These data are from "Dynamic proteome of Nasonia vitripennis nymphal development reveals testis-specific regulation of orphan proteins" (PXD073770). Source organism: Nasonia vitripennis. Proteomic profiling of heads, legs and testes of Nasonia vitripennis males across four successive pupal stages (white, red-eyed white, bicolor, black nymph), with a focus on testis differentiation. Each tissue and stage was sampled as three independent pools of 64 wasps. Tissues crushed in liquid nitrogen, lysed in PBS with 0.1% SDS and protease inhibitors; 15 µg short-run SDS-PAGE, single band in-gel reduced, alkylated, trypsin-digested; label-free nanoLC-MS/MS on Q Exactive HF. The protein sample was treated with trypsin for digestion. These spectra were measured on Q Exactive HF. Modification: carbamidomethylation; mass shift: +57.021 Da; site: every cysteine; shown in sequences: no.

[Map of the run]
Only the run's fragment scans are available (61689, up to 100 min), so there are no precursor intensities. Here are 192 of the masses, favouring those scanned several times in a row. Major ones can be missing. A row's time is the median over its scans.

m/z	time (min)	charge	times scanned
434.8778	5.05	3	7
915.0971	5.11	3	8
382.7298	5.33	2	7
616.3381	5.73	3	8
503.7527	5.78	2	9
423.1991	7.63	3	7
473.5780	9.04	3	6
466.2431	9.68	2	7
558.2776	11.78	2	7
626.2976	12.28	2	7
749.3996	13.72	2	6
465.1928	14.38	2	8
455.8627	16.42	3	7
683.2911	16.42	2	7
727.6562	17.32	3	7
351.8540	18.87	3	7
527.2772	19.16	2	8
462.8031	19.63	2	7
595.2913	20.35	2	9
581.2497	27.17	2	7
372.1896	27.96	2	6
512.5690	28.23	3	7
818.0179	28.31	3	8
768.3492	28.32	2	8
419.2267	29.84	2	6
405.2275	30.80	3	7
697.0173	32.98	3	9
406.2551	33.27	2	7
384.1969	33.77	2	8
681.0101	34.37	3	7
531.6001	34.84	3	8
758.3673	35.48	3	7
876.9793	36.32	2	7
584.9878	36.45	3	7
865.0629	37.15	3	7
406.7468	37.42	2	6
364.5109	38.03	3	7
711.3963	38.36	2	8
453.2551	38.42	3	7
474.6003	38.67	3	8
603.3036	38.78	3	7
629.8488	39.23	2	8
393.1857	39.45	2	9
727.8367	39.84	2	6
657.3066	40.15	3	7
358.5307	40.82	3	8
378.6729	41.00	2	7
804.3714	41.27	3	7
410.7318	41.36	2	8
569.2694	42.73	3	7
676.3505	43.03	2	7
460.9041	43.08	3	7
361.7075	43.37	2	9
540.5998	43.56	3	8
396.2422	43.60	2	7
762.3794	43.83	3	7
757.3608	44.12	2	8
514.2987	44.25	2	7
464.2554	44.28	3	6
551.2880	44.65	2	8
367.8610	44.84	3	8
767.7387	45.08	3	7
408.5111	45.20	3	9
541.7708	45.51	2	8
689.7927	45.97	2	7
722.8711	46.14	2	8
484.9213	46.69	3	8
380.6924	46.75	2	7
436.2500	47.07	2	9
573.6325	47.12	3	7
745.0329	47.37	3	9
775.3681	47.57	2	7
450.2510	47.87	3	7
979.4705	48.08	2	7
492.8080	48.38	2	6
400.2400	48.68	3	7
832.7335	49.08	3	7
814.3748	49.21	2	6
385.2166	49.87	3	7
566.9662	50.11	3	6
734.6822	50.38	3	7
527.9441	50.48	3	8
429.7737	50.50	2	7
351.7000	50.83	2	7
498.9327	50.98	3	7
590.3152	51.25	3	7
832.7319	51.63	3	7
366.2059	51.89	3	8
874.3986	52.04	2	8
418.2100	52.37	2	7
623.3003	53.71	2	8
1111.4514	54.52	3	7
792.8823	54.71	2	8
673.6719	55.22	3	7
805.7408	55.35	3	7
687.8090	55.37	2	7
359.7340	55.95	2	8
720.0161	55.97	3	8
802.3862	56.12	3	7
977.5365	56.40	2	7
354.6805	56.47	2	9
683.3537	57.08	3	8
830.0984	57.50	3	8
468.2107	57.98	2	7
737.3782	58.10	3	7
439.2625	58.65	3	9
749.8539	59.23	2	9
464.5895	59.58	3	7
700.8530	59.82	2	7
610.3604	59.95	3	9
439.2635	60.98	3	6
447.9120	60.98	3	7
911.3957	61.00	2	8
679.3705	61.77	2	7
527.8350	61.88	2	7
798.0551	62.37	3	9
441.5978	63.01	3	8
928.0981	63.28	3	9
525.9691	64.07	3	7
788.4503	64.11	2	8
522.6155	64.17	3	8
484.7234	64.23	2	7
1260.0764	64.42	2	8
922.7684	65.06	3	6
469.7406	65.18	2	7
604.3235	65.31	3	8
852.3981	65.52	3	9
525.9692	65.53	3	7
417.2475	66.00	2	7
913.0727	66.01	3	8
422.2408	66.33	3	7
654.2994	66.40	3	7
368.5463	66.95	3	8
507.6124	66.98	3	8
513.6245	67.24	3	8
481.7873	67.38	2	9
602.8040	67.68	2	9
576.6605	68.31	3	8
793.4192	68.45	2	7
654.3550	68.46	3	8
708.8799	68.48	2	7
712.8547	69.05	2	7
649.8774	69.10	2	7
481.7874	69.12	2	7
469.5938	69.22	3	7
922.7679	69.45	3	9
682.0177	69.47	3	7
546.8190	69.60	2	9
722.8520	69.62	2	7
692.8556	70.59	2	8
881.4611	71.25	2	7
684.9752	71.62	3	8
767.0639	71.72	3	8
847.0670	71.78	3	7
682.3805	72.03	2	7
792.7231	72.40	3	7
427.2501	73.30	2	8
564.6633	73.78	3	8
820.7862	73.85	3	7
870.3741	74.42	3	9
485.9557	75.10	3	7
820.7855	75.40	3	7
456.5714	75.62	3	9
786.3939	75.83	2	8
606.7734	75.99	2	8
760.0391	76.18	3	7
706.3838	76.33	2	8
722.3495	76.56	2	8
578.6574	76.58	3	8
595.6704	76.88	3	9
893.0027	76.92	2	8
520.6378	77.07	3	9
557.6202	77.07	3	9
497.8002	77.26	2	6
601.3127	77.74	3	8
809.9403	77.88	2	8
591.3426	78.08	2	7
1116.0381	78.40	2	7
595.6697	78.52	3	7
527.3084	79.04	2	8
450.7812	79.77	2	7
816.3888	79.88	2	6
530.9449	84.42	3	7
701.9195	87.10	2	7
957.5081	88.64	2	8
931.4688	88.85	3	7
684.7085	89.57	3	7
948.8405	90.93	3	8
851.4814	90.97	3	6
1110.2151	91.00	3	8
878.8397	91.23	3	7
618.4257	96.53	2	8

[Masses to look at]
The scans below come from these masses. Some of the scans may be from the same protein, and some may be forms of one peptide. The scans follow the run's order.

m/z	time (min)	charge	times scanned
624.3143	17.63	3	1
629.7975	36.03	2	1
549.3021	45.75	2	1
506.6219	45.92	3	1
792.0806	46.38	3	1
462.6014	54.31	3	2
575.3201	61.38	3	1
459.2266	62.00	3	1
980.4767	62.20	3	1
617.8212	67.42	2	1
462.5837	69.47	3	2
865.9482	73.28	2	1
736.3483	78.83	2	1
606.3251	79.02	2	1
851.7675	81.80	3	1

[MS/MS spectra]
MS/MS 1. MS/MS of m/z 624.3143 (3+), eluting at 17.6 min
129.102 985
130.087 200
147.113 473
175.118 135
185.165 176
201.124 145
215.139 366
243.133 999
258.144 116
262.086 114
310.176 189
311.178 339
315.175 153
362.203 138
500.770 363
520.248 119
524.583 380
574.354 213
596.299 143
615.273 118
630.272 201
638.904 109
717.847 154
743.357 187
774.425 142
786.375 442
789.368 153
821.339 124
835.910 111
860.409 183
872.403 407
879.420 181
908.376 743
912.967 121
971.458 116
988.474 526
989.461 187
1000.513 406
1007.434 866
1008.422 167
Annotation: y1 +K at 147.113 | y3 +SQ at 362.203 | y10^2+ at 596.299 | y12^2+ +NE at 717.847 | y13^2+ +H at 786.375 | y13^3+ at 524.583 | y14^2+ +V at 835.910 | y15^2+ +S at 879.420 | b2 +LS at 201.124 | y1-18 at 129.102 | y1-17 at 130.087 | y2-17 at 258.144
Candidate sequences: {"LSVHNEERESSLQSQK": 0.90}

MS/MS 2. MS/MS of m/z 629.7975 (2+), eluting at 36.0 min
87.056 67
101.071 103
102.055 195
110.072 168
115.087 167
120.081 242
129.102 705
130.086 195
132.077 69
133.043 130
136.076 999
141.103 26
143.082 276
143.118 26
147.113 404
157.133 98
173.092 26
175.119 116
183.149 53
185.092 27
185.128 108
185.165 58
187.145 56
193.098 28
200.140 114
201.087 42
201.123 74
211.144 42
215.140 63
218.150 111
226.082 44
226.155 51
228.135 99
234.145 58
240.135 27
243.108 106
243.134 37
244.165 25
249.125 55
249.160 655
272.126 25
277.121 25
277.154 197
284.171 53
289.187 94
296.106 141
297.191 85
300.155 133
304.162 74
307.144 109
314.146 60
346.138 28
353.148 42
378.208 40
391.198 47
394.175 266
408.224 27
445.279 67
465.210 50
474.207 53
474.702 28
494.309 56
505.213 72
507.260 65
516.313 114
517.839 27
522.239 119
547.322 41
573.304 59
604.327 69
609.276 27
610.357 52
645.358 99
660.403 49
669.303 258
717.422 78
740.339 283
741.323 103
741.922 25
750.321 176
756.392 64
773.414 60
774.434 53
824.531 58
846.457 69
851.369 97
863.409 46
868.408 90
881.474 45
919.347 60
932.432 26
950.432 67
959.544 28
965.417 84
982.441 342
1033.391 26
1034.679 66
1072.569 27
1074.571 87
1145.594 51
Annotation: y1 +K at 147.113 | y2 +S at 234.145 | y3 +C at 394.175 | y4 +Q at 522.239 | y5 +F at 669.303 | y6 +A at 740.339 | y7 +Q at 868.408 | y8 +N at 982.441 | b2 +YL at 277.154 | b3 +N at 391.198 | y1-18 at 129.102 | y1-17 at 130.086 | y4-17 at 505.213 | y7-17 at 851.369 | y8-17 at 965.417 | a2 at 249.160 | internal LN-28 at 200.140 | internal LN at 228.135 | internal NQ at 243.108 | internal NQA at 314.146 | N immonium at 87.056 | Q immonium at 101.071 | F immonium at 120.081 | C(cam) immonium at 133.043 | Y immonium at 136.076
Candidate sequences: {"YLNQAFQCSK": 0.99}
Looks chimeric with: IADLELAEKEK [z=2] - b2 at 185.128 | b3 at 300.155 | y5 at 604.327 | y7 at 846.457 | y8 at 959.544 | y9 at 1074.571

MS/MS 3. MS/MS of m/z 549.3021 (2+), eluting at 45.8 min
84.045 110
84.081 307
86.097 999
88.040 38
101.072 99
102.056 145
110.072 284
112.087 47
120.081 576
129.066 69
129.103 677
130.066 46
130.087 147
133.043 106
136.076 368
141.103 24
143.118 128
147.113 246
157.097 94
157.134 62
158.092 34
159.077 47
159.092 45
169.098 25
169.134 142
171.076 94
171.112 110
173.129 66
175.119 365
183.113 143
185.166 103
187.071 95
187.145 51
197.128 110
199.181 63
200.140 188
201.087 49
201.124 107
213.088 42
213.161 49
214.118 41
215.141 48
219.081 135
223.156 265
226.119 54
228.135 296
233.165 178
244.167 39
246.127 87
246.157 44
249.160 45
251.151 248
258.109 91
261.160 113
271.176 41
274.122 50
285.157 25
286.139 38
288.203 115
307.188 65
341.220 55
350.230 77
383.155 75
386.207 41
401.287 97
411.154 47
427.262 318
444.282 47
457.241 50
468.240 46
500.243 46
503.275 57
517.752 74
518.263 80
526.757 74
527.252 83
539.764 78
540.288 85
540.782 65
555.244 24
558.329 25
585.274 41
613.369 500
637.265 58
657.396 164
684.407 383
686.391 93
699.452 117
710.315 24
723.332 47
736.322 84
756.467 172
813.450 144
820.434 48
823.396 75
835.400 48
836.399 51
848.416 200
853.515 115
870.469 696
Annotation: y1 +R at 175.119 | y2 +I at 288.203 | y3 +I at 401.287 | y5 +PD at 613.369 | y5^2+ at 307.188 | y6 +A at 684.407 | y7 +E at 813.450 | y8 +G at 870.469 | b2 +AG at 129.066 | b3 +V at 228.135 | b4 +G at 285.157 | y1-17 at 158.092 | y2-17 at 271.176 | a2 at 101.072 | a3 at 200.140 | internal GVG at 214.118 | internal GEA at 258.109 | internal VGE at 286.139 | E-18 immonium at 84.045 | L/I immonium at 86.097 | D immonium at 88.040 | E immonium at 102.056 | R-17 immonium at 112.087
Candidate sequences: {"AGVGEAPDIIR": 0.99}
Looks chimeric with: DMPVVNPTVK [z=2] - y1 at 147.113 | y4 at 444.282 | y5 at 558.329 | y6 at 657.396 | y7 at 756.467 | y8 at 853.515

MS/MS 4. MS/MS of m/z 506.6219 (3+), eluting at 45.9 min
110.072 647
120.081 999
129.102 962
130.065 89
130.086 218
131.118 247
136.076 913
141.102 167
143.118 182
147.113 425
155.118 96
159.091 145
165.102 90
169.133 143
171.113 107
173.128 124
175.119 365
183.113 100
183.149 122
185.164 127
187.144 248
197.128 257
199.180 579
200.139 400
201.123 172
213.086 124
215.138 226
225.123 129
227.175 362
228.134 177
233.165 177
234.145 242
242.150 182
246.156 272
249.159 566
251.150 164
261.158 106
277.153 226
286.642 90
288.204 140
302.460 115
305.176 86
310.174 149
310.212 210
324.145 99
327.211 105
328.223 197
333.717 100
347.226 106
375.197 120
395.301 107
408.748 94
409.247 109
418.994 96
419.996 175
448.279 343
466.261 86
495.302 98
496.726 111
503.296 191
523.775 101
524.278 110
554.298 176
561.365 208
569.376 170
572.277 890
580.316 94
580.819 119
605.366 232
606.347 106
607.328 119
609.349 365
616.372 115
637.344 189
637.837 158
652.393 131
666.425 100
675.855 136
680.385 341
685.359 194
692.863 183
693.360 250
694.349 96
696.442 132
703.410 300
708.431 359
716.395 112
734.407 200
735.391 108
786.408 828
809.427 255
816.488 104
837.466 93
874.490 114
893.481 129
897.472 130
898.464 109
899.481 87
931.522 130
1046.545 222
Annotation: y1 +K at 147.113 | y2 +S at 234.145 | y3 +L at 347.226 | y4 +T at 448.279 | y5 +I at 561.365 | y6 +F at 708.431 | y7 +E at 837.466 | b2 +AV at 171.113 | b3 +R at 327.211 | b5 +PA at 495.302 | b6 +N at 609.349 | b6^2+ at 305.176 | b7 +A at 680.385 | b8 +E at 809.427 | y1-18 at 129.102 | y1-17 at 130.086 | a2 at 143.118 | a7 at 652.393 | internal ITL-18 at 310.212 | internal ITL at 328.223 | F immonium at 120.081
Candidate sequences: {"AVRPANAEFITLSK isolated at M+1": 0.99}

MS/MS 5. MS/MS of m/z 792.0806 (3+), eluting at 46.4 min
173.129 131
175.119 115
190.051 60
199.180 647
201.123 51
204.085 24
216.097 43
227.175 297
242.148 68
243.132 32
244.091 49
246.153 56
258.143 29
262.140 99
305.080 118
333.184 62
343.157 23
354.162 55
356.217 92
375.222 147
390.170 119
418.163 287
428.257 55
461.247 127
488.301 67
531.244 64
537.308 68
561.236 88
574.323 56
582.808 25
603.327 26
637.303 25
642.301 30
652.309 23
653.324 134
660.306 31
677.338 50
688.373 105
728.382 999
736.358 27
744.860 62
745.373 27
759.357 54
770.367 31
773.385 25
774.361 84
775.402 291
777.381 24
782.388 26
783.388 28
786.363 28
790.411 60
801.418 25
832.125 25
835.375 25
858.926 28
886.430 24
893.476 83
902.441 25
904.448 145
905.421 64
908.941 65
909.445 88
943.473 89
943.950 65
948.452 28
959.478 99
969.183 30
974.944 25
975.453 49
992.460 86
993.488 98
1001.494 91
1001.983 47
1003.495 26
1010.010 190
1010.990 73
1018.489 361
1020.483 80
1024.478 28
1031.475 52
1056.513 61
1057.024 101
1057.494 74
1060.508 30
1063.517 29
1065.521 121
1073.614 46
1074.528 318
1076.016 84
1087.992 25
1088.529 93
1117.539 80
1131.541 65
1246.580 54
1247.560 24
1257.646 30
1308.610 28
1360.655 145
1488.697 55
Annotation: y1 +R at 175.119 | y2 +A at 246.153 | y3 +S at 333.184 | y4 +Q at 461.247 | y5 +I at 574.323 | y6 +N at 688.373 | y7 +S at 775.402 | y8 +E at 904.448 | y9 +N at 1018.489 | y10 +V at 1117.539 | y11 +E at 1246.580 | y12 +N at 1360.655 | y13^2+ +K at 744.860 | y14^2+ +L at 801.418 | y17^2+ +TTN at 959.478 | y18^2+ +T at 1010.010 | y19^2+ +E at 1074.528 | b2 +LI at 227.175 | b3 +E at 356.217 | b11 at 1257.646 | y8-18 at 886.430 | y13-17^2+ at 736.358 | y18-17^2+ at 1001.494 | y19-18^2+ at 1065.521 | b19-17^2+ at 1056.513 | a2 at 199.180 | internal TN at 216.097 | internal IQ at 242.148 | internal IE at 243.132 | internal NE at 244.091 | internal NEV at 343.157
Candidate sequences: {"LIETTTNLKNEVNESNIQSAR": 0.99}

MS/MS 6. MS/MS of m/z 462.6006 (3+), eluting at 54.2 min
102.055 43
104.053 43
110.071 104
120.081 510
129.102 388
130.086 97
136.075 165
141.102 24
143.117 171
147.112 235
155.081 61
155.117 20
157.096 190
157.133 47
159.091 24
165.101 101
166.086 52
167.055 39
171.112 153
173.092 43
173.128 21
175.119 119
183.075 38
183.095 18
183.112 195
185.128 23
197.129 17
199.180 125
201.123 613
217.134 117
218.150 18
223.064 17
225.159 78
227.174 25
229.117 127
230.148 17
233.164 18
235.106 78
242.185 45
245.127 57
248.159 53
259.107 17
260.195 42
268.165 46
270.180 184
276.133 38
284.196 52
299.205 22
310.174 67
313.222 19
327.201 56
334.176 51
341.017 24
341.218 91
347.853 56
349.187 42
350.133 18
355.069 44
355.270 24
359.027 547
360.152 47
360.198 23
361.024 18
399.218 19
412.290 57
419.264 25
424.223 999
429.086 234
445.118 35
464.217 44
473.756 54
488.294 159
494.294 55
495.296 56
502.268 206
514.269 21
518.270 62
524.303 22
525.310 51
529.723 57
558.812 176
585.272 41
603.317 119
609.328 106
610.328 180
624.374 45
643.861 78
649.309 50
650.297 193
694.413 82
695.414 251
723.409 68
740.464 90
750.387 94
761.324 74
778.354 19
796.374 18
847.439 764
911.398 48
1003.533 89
Annotation: y1 +R at 175.119 | y3 +GQ at 360.198 | y4 +K at 488.294 | y5 +D at 603.317 | y6 +F at 750.387 | y7 +P at 847.439 | y7^2+ at 424.223 | y8^2+ +V at 473.756 | y9 +G at 1003.533 | y9^2+ at 502.268 | y10^2+ +I at 558.812 | y12^2+ +GI at 643.861 | b2 +VG at 157.096 | b3 +I at 270.180 | a2 at 129.102 | a3 at 242.185 | internal GII at 284.196 | internal GIIG at 341.218 | internal PFD at 360.152 | F immonium at 120.081
Candidate sequences: {"VGIIGVPFDKGQR": 0.99}

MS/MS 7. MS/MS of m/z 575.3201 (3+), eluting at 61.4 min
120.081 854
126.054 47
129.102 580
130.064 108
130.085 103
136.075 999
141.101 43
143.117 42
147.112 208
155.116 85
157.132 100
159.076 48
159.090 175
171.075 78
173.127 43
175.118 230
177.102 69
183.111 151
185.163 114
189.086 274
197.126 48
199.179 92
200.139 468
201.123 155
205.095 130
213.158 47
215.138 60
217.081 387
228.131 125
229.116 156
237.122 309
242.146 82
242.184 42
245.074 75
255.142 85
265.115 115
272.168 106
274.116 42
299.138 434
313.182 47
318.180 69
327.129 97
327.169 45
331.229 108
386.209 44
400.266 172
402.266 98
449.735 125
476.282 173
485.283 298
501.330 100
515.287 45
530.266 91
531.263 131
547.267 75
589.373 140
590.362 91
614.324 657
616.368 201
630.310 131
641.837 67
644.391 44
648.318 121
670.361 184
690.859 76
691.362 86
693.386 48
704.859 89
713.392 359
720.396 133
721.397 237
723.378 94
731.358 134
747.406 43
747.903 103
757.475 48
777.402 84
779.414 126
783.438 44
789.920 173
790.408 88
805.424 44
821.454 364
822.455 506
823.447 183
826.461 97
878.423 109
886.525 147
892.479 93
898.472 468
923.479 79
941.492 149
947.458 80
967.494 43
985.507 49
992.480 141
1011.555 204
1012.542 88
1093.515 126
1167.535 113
Annotation: y1 +R at 175.118 | y2 +P at 272.168 | y3 +N at 386.209 | y5 +EV at 614.324 | y6 +V at 713.392 | y8 +DL at 941.492 | b4 at 485.283 | b6 +NA at 670.361 | b7 +L at 783.438 | b8 +D at 898.472 | b8^2+ at 449.735 | b9 +L at 1011.555 | y2-17 at 255.142 | y8-18 at 923.479 | b6-17^2+ at 327.169
Candidate sequences: {"TNRLNALDLVEVNPR": 0.99}

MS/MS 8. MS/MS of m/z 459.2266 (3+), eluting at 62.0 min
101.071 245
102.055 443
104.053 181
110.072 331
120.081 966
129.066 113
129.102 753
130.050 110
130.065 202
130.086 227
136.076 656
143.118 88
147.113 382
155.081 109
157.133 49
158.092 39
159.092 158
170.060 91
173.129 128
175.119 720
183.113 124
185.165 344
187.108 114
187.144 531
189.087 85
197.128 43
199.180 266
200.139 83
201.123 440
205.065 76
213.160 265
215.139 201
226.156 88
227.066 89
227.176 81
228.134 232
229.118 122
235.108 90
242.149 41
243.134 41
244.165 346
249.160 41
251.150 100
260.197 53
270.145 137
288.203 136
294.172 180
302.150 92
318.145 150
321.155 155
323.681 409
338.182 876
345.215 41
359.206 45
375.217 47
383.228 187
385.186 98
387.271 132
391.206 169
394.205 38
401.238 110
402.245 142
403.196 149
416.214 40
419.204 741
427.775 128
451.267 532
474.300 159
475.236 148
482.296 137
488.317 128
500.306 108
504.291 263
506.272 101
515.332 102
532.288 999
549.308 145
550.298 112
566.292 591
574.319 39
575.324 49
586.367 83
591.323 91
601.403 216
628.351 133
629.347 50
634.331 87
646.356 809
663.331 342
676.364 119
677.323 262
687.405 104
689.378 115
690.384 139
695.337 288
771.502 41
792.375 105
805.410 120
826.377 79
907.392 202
Annotation: y1 +R at 175.119 | y2 +Y at 338.182 | y3 +L at 451.267 | y4 +D at 566.292 | y5 +E at 695.337 | y6 +M at 826.377 | y10^3+ at 416.214 | b5 at 550.298 | y1-17 at 158.092 | y2-17 at 321.155 | y5-18 at 677.323 | b4-18 at 419.204 | b5-18 at 532.288 | b6-18 at 663.331 | b7-18 at 792.375 | b8-18 at 907.392 | a1 at 102.055 | M immonium at 104.053 | H immonium at 110.072 | Y immonium at 136.076
Candidate sequences: {"EGIHLMEDLYR": 0.99}

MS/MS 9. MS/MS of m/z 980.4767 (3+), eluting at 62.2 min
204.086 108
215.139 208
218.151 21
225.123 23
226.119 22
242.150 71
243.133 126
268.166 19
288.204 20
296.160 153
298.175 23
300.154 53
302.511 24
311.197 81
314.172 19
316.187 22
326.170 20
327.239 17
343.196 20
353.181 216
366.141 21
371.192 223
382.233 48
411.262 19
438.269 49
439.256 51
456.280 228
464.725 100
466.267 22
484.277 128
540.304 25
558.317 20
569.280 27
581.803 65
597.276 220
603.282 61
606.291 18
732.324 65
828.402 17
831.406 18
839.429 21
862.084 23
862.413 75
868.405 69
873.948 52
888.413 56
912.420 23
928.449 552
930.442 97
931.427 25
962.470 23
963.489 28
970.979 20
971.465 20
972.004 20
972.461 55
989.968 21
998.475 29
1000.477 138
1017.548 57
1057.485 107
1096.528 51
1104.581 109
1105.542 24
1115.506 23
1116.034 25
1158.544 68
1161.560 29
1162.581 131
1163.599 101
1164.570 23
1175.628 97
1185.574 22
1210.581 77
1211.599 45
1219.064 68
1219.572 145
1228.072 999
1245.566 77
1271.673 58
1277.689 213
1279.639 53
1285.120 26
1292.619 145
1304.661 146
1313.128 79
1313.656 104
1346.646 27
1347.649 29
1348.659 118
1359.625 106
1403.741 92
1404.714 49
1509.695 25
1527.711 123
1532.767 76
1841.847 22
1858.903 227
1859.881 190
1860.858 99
Annotation: none
Candidate sequences: unidentified

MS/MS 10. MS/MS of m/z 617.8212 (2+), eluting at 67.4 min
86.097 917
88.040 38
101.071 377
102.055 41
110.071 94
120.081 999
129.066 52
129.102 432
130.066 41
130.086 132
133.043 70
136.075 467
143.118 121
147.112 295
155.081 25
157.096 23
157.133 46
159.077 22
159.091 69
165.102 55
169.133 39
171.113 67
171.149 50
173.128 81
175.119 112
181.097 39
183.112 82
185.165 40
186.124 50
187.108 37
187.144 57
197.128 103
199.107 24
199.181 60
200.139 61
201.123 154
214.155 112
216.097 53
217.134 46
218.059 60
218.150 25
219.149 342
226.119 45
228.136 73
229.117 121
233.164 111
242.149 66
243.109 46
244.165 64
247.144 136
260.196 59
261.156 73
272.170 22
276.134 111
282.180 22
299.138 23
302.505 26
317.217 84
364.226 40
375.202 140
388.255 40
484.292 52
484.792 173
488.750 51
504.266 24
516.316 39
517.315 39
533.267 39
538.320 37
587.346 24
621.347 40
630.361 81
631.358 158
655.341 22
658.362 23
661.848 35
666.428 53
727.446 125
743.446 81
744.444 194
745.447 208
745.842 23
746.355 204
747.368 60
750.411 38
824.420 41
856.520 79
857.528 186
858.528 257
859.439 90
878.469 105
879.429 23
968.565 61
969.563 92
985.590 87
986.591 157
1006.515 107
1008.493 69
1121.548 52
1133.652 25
Annotation: y1 +K at 147.112 | y2 +L at 260.196 | y4 +DE at 504.266 | y6 +NQ at 746.355 | y7 +L at 859.439 | y8 +F at 1006.515 | y9 +D at 1121.548 | b2 +LD at 229.117 | y1-18 at 129.102 | y1-17 at 130.086 | a2 at 201.123 | internal FLN at 375.202 | L/I immonium at 86.097 | D immonium at 88.040 | Q immonium at 101.071 | E immonium at 102.055 | F immonium at 120.081
Candidate sequences: {"LDFLNQDELK": 0.99}

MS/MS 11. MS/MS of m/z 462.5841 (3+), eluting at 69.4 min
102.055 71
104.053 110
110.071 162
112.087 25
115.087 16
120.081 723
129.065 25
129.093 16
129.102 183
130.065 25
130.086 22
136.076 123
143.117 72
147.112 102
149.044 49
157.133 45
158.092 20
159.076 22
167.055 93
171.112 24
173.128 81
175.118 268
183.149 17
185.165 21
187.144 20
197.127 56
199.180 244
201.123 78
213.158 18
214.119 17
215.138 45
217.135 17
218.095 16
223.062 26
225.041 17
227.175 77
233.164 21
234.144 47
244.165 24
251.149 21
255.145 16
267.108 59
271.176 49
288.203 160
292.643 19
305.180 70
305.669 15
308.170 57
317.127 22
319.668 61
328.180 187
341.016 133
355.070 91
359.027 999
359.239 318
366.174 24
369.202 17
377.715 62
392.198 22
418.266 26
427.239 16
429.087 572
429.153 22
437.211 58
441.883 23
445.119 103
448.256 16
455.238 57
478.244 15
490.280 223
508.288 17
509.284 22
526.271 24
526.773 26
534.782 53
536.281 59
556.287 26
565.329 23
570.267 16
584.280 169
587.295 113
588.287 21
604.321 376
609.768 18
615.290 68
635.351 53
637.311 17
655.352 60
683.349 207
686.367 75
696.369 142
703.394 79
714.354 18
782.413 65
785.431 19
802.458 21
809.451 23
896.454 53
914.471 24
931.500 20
Annotation: y1 +R at 175.118 | y2 +L at 288.203 | y3 +A at 359.239 | y4 +M at 490.280 | y5 +N at 604.321 | y6 +V at 703.394 | y7 +V at 802.458 | y8 +E at 931.500 | y9^2+ +H at 534.782 | b4 at 455.238 | b5 +E at 584.280 | b5^2+ at 292.643 | b6 +V at 683.349 | b7 +V at 782.413 | b8 +N at 896.454 | y1-17 at 158.092 | y2-17 at 271.176 | y5-17 at 587.295 | y6-17 at 686.367 | y7-17 at 785.431 | y8-17 at 914.471 | y9-17^2+ at 526.271 | a5 at 556.287 | a6 at 655.352 | internal GI-28 at 143.117 | internal GI at 171.112 | internal VN at 214.119 | internal IH at 251.149 | internal HE at 267.108 | internal GIH at 308.170 | internal NMA at 317.127 | internal HEV at 366.174 | internal GIHE at 437.211 | E immonium at 102.055 | M immonium at 104.053 | H immonium at 110.071 | R-17 immonium at 112.087 | F immonium at 120.081 | y9-17^2+ iso1 at 526.773
Candidate sequences: {"FGIHEVVNMALR": 0.99}

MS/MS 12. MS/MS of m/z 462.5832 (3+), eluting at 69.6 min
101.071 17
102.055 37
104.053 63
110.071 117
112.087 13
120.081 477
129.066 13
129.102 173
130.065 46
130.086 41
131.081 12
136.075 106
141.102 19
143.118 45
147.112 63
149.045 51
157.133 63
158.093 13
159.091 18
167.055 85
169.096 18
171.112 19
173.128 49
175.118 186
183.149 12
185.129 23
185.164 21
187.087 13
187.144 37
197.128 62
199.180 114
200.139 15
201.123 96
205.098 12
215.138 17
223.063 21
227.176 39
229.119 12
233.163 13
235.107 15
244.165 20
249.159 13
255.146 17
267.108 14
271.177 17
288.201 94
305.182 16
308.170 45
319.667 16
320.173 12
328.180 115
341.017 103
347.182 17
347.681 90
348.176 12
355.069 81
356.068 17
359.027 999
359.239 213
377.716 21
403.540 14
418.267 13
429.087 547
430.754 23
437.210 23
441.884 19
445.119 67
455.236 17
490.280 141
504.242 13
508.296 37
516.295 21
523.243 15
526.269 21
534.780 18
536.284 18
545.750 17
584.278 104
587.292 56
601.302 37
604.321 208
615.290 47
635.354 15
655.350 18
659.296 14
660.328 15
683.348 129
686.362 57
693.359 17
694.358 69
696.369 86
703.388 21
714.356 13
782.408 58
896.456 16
Same precursor as scan 11 and at about the same time. Shared peaks include scan 11's b8, y1, y2, y3, y4, y5, y6 and y9^2+.
Annotation: y1 +R at 175.118 | y2 +L at 288.201 | y3 +A at 359.239 | y4 +M at 490.280 | y5 +N at 604.321 | y6 +V at 703.388 | y9^2+ +HEV at 534.780 | b2 +FG at 205.098 | b4 +IH at 455.236 | b5 +E at 584.278 | b6 +V at 683.348 | b7 +V at 782.408 | b8 +N at 896.456 | y1-17 at 158.093 | y2-17 at 271.177 | y5-17 at 587.292 | y6-17 at 686.362 | y9-17^2+ at 526.269 | b2-18 at 187.087 | a6 at 655.350 | internal GIH at 308.170 | internal GIHE at 437.210 | E immonium at 102.055 | M immonium at 104.053 | H immonium at 110.071 | R-17 immonium at 112.087 | F immonium at 120.081
Candidate sequences: {"FGIHEVVNMALR": 0.99}

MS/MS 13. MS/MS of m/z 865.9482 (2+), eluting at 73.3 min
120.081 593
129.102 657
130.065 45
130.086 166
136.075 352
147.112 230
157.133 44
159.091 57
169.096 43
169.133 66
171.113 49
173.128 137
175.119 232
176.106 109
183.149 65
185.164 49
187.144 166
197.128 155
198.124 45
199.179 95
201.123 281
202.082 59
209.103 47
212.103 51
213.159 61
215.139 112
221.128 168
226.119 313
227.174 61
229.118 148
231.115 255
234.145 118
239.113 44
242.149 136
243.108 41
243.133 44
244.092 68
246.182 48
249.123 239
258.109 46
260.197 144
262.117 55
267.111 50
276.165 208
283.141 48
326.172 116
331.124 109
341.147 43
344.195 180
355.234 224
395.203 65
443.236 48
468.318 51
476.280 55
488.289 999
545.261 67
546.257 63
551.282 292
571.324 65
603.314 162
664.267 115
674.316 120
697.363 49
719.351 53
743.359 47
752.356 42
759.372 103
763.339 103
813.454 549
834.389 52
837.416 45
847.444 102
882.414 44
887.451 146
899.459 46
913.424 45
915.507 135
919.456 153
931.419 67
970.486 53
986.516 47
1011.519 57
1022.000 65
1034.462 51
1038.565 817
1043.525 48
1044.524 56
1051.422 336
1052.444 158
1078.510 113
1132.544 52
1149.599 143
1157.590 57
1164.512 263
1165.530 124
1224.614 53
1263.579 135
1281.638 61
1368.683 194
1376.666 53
Annotation: y1 +K at 147.112 | y5 at 664.267 | y6 +V at 763.339 | y9 +GCA at 1051.422 | y10 +L at 1164.512 | y11 +V at 1263.579 | y12 +L at 1376.666 | b2 +LL at 227.174 | b3 +Q at 355.234 | b4 +L at 468.318 | y1-18 at 129.102 | y1-17 at 130.086 | a2 at 199.179
Candidate sequences: {"LLQLVLGCAVNCNEK": 0.90}
Looks chimeric with: FTISDQPQPIDPMLK [z=2] - b2 at 249.123 | y2 at 260.197 | y4 at 488.289 | y5 at 603.314 | y7 at 813.454 | y9 at 1038.565 | y12 at 1368.683

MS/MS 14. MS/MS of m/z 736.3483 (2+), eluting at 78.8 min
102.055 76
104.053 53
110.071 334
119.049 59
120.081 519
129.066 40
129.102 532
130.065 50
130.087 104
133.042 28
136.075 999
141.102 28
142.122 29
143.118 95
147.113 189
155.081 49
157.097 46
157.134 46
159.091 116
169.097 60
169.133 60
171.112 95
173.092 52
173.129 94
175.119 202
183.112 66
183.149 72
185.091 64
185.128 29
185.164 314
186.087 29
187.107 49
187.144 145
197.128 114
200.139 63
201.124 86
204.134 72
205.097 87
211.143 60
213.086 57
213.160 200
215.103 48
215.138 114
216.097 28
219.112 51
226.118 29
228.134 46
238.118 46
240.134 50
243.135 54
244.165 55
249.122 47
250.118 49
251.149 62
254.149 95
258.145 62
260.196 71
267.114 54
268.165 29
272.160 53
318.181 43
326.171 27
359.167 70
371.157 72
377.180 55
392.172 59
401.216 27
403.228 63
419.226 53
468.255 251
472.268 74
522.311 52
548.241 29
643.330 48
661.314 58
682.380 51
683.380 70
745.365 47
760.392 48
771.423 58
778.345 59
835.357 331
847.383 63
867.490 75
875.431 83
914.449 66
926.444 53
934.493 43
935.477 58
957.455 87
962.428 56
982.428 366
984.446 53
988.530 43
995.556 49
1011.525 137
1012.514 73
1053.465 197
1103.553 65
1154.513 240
Annotation: y1 +R at 175.119 | y3 +VE at 403.228 | y6 +MED at 778.345 | y7 +G at 835.357 | y8 +F at 982.428 | y9 +A at 1053.465 | y10 +T at 1154.513 | b2 +FG at 205.097 | b3 +I at 318.181 | b4 +T at 419.226 | b4-18 at 401.216 | internal GIT-18 at 254.149 | internal GIT at 272.160 | internal TAFG at 377.180 | E immonium at 102.055 | M immonium at 104.053 | F immonium at 120.081
Candidate sequences: {"FGITAFGMEDVER": 0.99}

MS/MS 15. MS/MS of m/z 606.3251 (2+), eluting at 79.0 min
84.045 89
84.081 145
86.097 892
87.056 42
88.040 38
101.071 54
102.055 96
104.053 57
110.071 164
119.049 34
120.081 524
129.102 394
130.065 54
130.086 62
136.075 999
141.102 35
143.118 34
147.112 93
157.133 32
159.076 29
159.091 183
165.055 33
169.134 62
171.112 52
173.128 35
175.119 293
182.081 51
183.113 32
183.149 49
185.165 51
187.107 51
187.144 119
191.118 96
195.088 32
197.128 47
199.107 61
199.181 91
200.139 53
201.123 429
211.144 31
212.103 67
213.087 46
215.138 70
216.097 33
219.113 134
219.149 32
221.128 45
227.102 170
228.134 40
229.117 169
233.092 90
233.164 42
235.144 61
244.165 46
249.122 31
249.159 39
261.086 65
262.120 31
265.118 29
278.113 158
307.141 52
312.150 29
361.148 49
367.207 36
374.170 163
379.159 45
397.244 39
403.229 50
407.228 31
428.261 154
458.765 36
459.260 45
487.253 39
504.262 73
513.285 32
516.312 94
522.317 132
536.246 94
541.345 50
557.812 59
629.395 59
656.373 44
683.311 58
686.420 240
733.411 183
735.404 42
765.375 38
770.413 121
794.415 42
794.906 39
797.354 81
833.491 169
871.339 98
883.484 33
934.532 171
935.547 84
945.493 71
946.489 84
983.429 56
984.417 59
Annotation: y1 +R at 175.119 | y3 +LD at 403.229 | y4 +L at 516.312 | y5 +L at 629.395 | y6 +G at 686.420 | y7 +F at 833.491 | y8 +T at 934.532 | b2 +YN at 278.113 | b3 +T at 379.159 | y8-18^2+ at 458.765 | y8-17^2+ at 459.260 | b2-17 at 261.086 | b3-18 at 361.148 | L/I immonium at 86.097 | N immonium at 87.056 | D immonium at 88.040 | F immonium at 120.081 | Y immonium at 136.075
Candidate sequences: {"YNTFGLLLDR": 0.99}

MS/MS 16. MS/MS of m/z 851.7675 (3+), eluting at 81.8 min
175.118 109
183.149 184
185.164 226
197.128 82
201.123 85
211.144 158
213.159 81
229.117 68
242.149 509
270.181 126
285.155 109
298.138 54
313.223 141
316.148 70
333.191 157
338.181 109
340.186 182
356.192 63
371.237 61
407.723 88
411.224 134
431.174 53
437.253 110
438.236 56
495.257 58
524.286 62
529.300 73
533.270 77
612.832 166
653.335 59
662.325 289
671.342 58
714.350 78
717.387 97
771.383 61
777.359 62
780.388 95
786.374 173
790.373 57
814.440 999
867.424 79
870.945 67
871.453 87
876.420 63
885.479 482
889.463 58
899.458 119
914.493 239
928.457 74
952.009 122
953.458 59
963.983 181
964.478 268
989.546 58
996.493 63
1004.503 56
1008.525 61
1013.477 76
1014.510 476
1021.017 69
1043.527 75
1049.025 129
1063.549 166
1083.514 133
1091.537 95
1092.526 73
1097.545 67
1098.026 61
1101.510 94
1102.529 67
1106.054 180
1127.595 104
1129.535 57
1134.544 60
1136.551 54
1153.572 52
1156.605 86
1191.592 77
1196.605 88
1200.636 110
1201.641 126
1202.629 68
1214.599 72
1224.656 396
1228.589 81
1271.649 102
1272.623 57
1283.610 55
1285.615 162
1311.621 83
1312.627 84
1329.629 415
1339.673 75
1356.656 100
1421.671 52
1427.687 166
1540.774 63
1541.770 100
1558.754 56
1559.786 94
Annotation: y1 +R at 175.118 | y3 +PV at 371.237 | y5 +GT at 529.300 | y7 +ST at 717.387 | y8 +P at 814.440 | y8^2+ at 407.723 | y9 +A at 885.479 | y10 +E at 1014.510 | y11 +L at 1127.595 | y12 +P at 1224.656 | y12^2+ at 612.832 | y13 +D at 1339.673 | b2 +SL at 201.123 | b3 +H at 338.181 | b4 +V at 437.253 | b5 +S at 524.286 | b6 +F at 671.342 | b7 +D at 786.374 | b8 +I at 899.458 | b10 +DS at 1101.510 | b11 +L at 1214.599 | b12 +D at 1329.629 | b6-18 at 653.335 | b9-18 at 996.493 | b10-18 at 1083.514 | b11-18 at 1196.605 | b12-18 at 1311.621 | b18-18^2+ at 953.458 | internal EAP at 298.138 | internal IDS at 316.148 | internal PLE at 340.186 | internal PLEA at 411.224 | internal DIDS at 431.174 | b12-18 iso1 at 1312.627
Candidate sequences: {"SLHVSFDIDSLDPLEAPSTGTPVR": 0.99}

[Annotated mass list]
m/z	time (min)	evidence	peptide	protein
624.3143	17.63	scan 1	LSVHNEERESSLQSQK	Protein hook (A0A7M7M6L3)
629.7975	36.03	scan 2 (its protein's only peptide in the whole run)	YLNQAFQCSK	Alcohol dehydrogenase (A0A7M7R3Y9) (rests on one peptide)
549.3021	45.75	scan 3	AGVGEAPDIIR	Arginase (A0A7M7GBS9)
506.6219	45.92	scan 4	AVRPANAEFITLSK isolated at M+1	Midasin (A0A7M7IN47)
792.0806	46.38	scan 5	LIETTTNLKNEVNESNIQSAR	Midasin (A0A7M7IN47)
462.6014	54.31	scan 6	VGIIGVPFDKGQR	Arginase (A0A7M7GBS9)
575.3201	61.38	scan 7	TNRLNALDLVEVNPR	Arginase (A0A7M7GBS9)
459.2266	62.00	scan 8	EGIHLMEDLYR	Arginase (A0A7M7GBS9)
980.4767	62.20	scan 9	unknown	-
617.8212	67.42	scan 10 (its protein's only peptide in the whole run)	LDFLNQDELK	Fe2OG dioxygenase domain-containing protein (A0A7M7ISS0) (rests on one peptide)
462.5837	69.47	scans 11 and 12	FGIHEVVNMALR	Arginase (A0A7M7GBS9)
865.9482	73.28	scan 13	LLQLVLGCAVNCNEK	Protein hook (A0A7M7M6L3)
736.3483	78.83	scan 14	FGITAFGMEDVER	Arginase (A0A7M7GBS9)
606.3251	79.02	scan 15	YNTFGLLLDR	Midasin (A0A7M7IN47)
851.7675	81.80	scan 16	SLHVSFDIDSLDPLEAPSTGTPVR	Arginase (A0A7M7GBS9)

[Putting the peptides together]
- Scans 1 and 13: 2 peptides of Protein hook (A0A7M7M6L3). These scans cover residues 111-125 and 551-566 of its 707 residues.
- Scans 3, 6, 7, 8, 11, 12, 14 and 16: 7 peptides of Arginase (A0A7M7GBS9). These scans cover residues 21-33, 35-45, 204-228, 237-260 and 267-292 of its 336 residues.
- Scans 4, 5 and 15: 3 peptides of Midasin (A0A7M7IN47). These scans cover residues 3188-3201, 3223-3243 and 3527-3536 of its 5374 residues.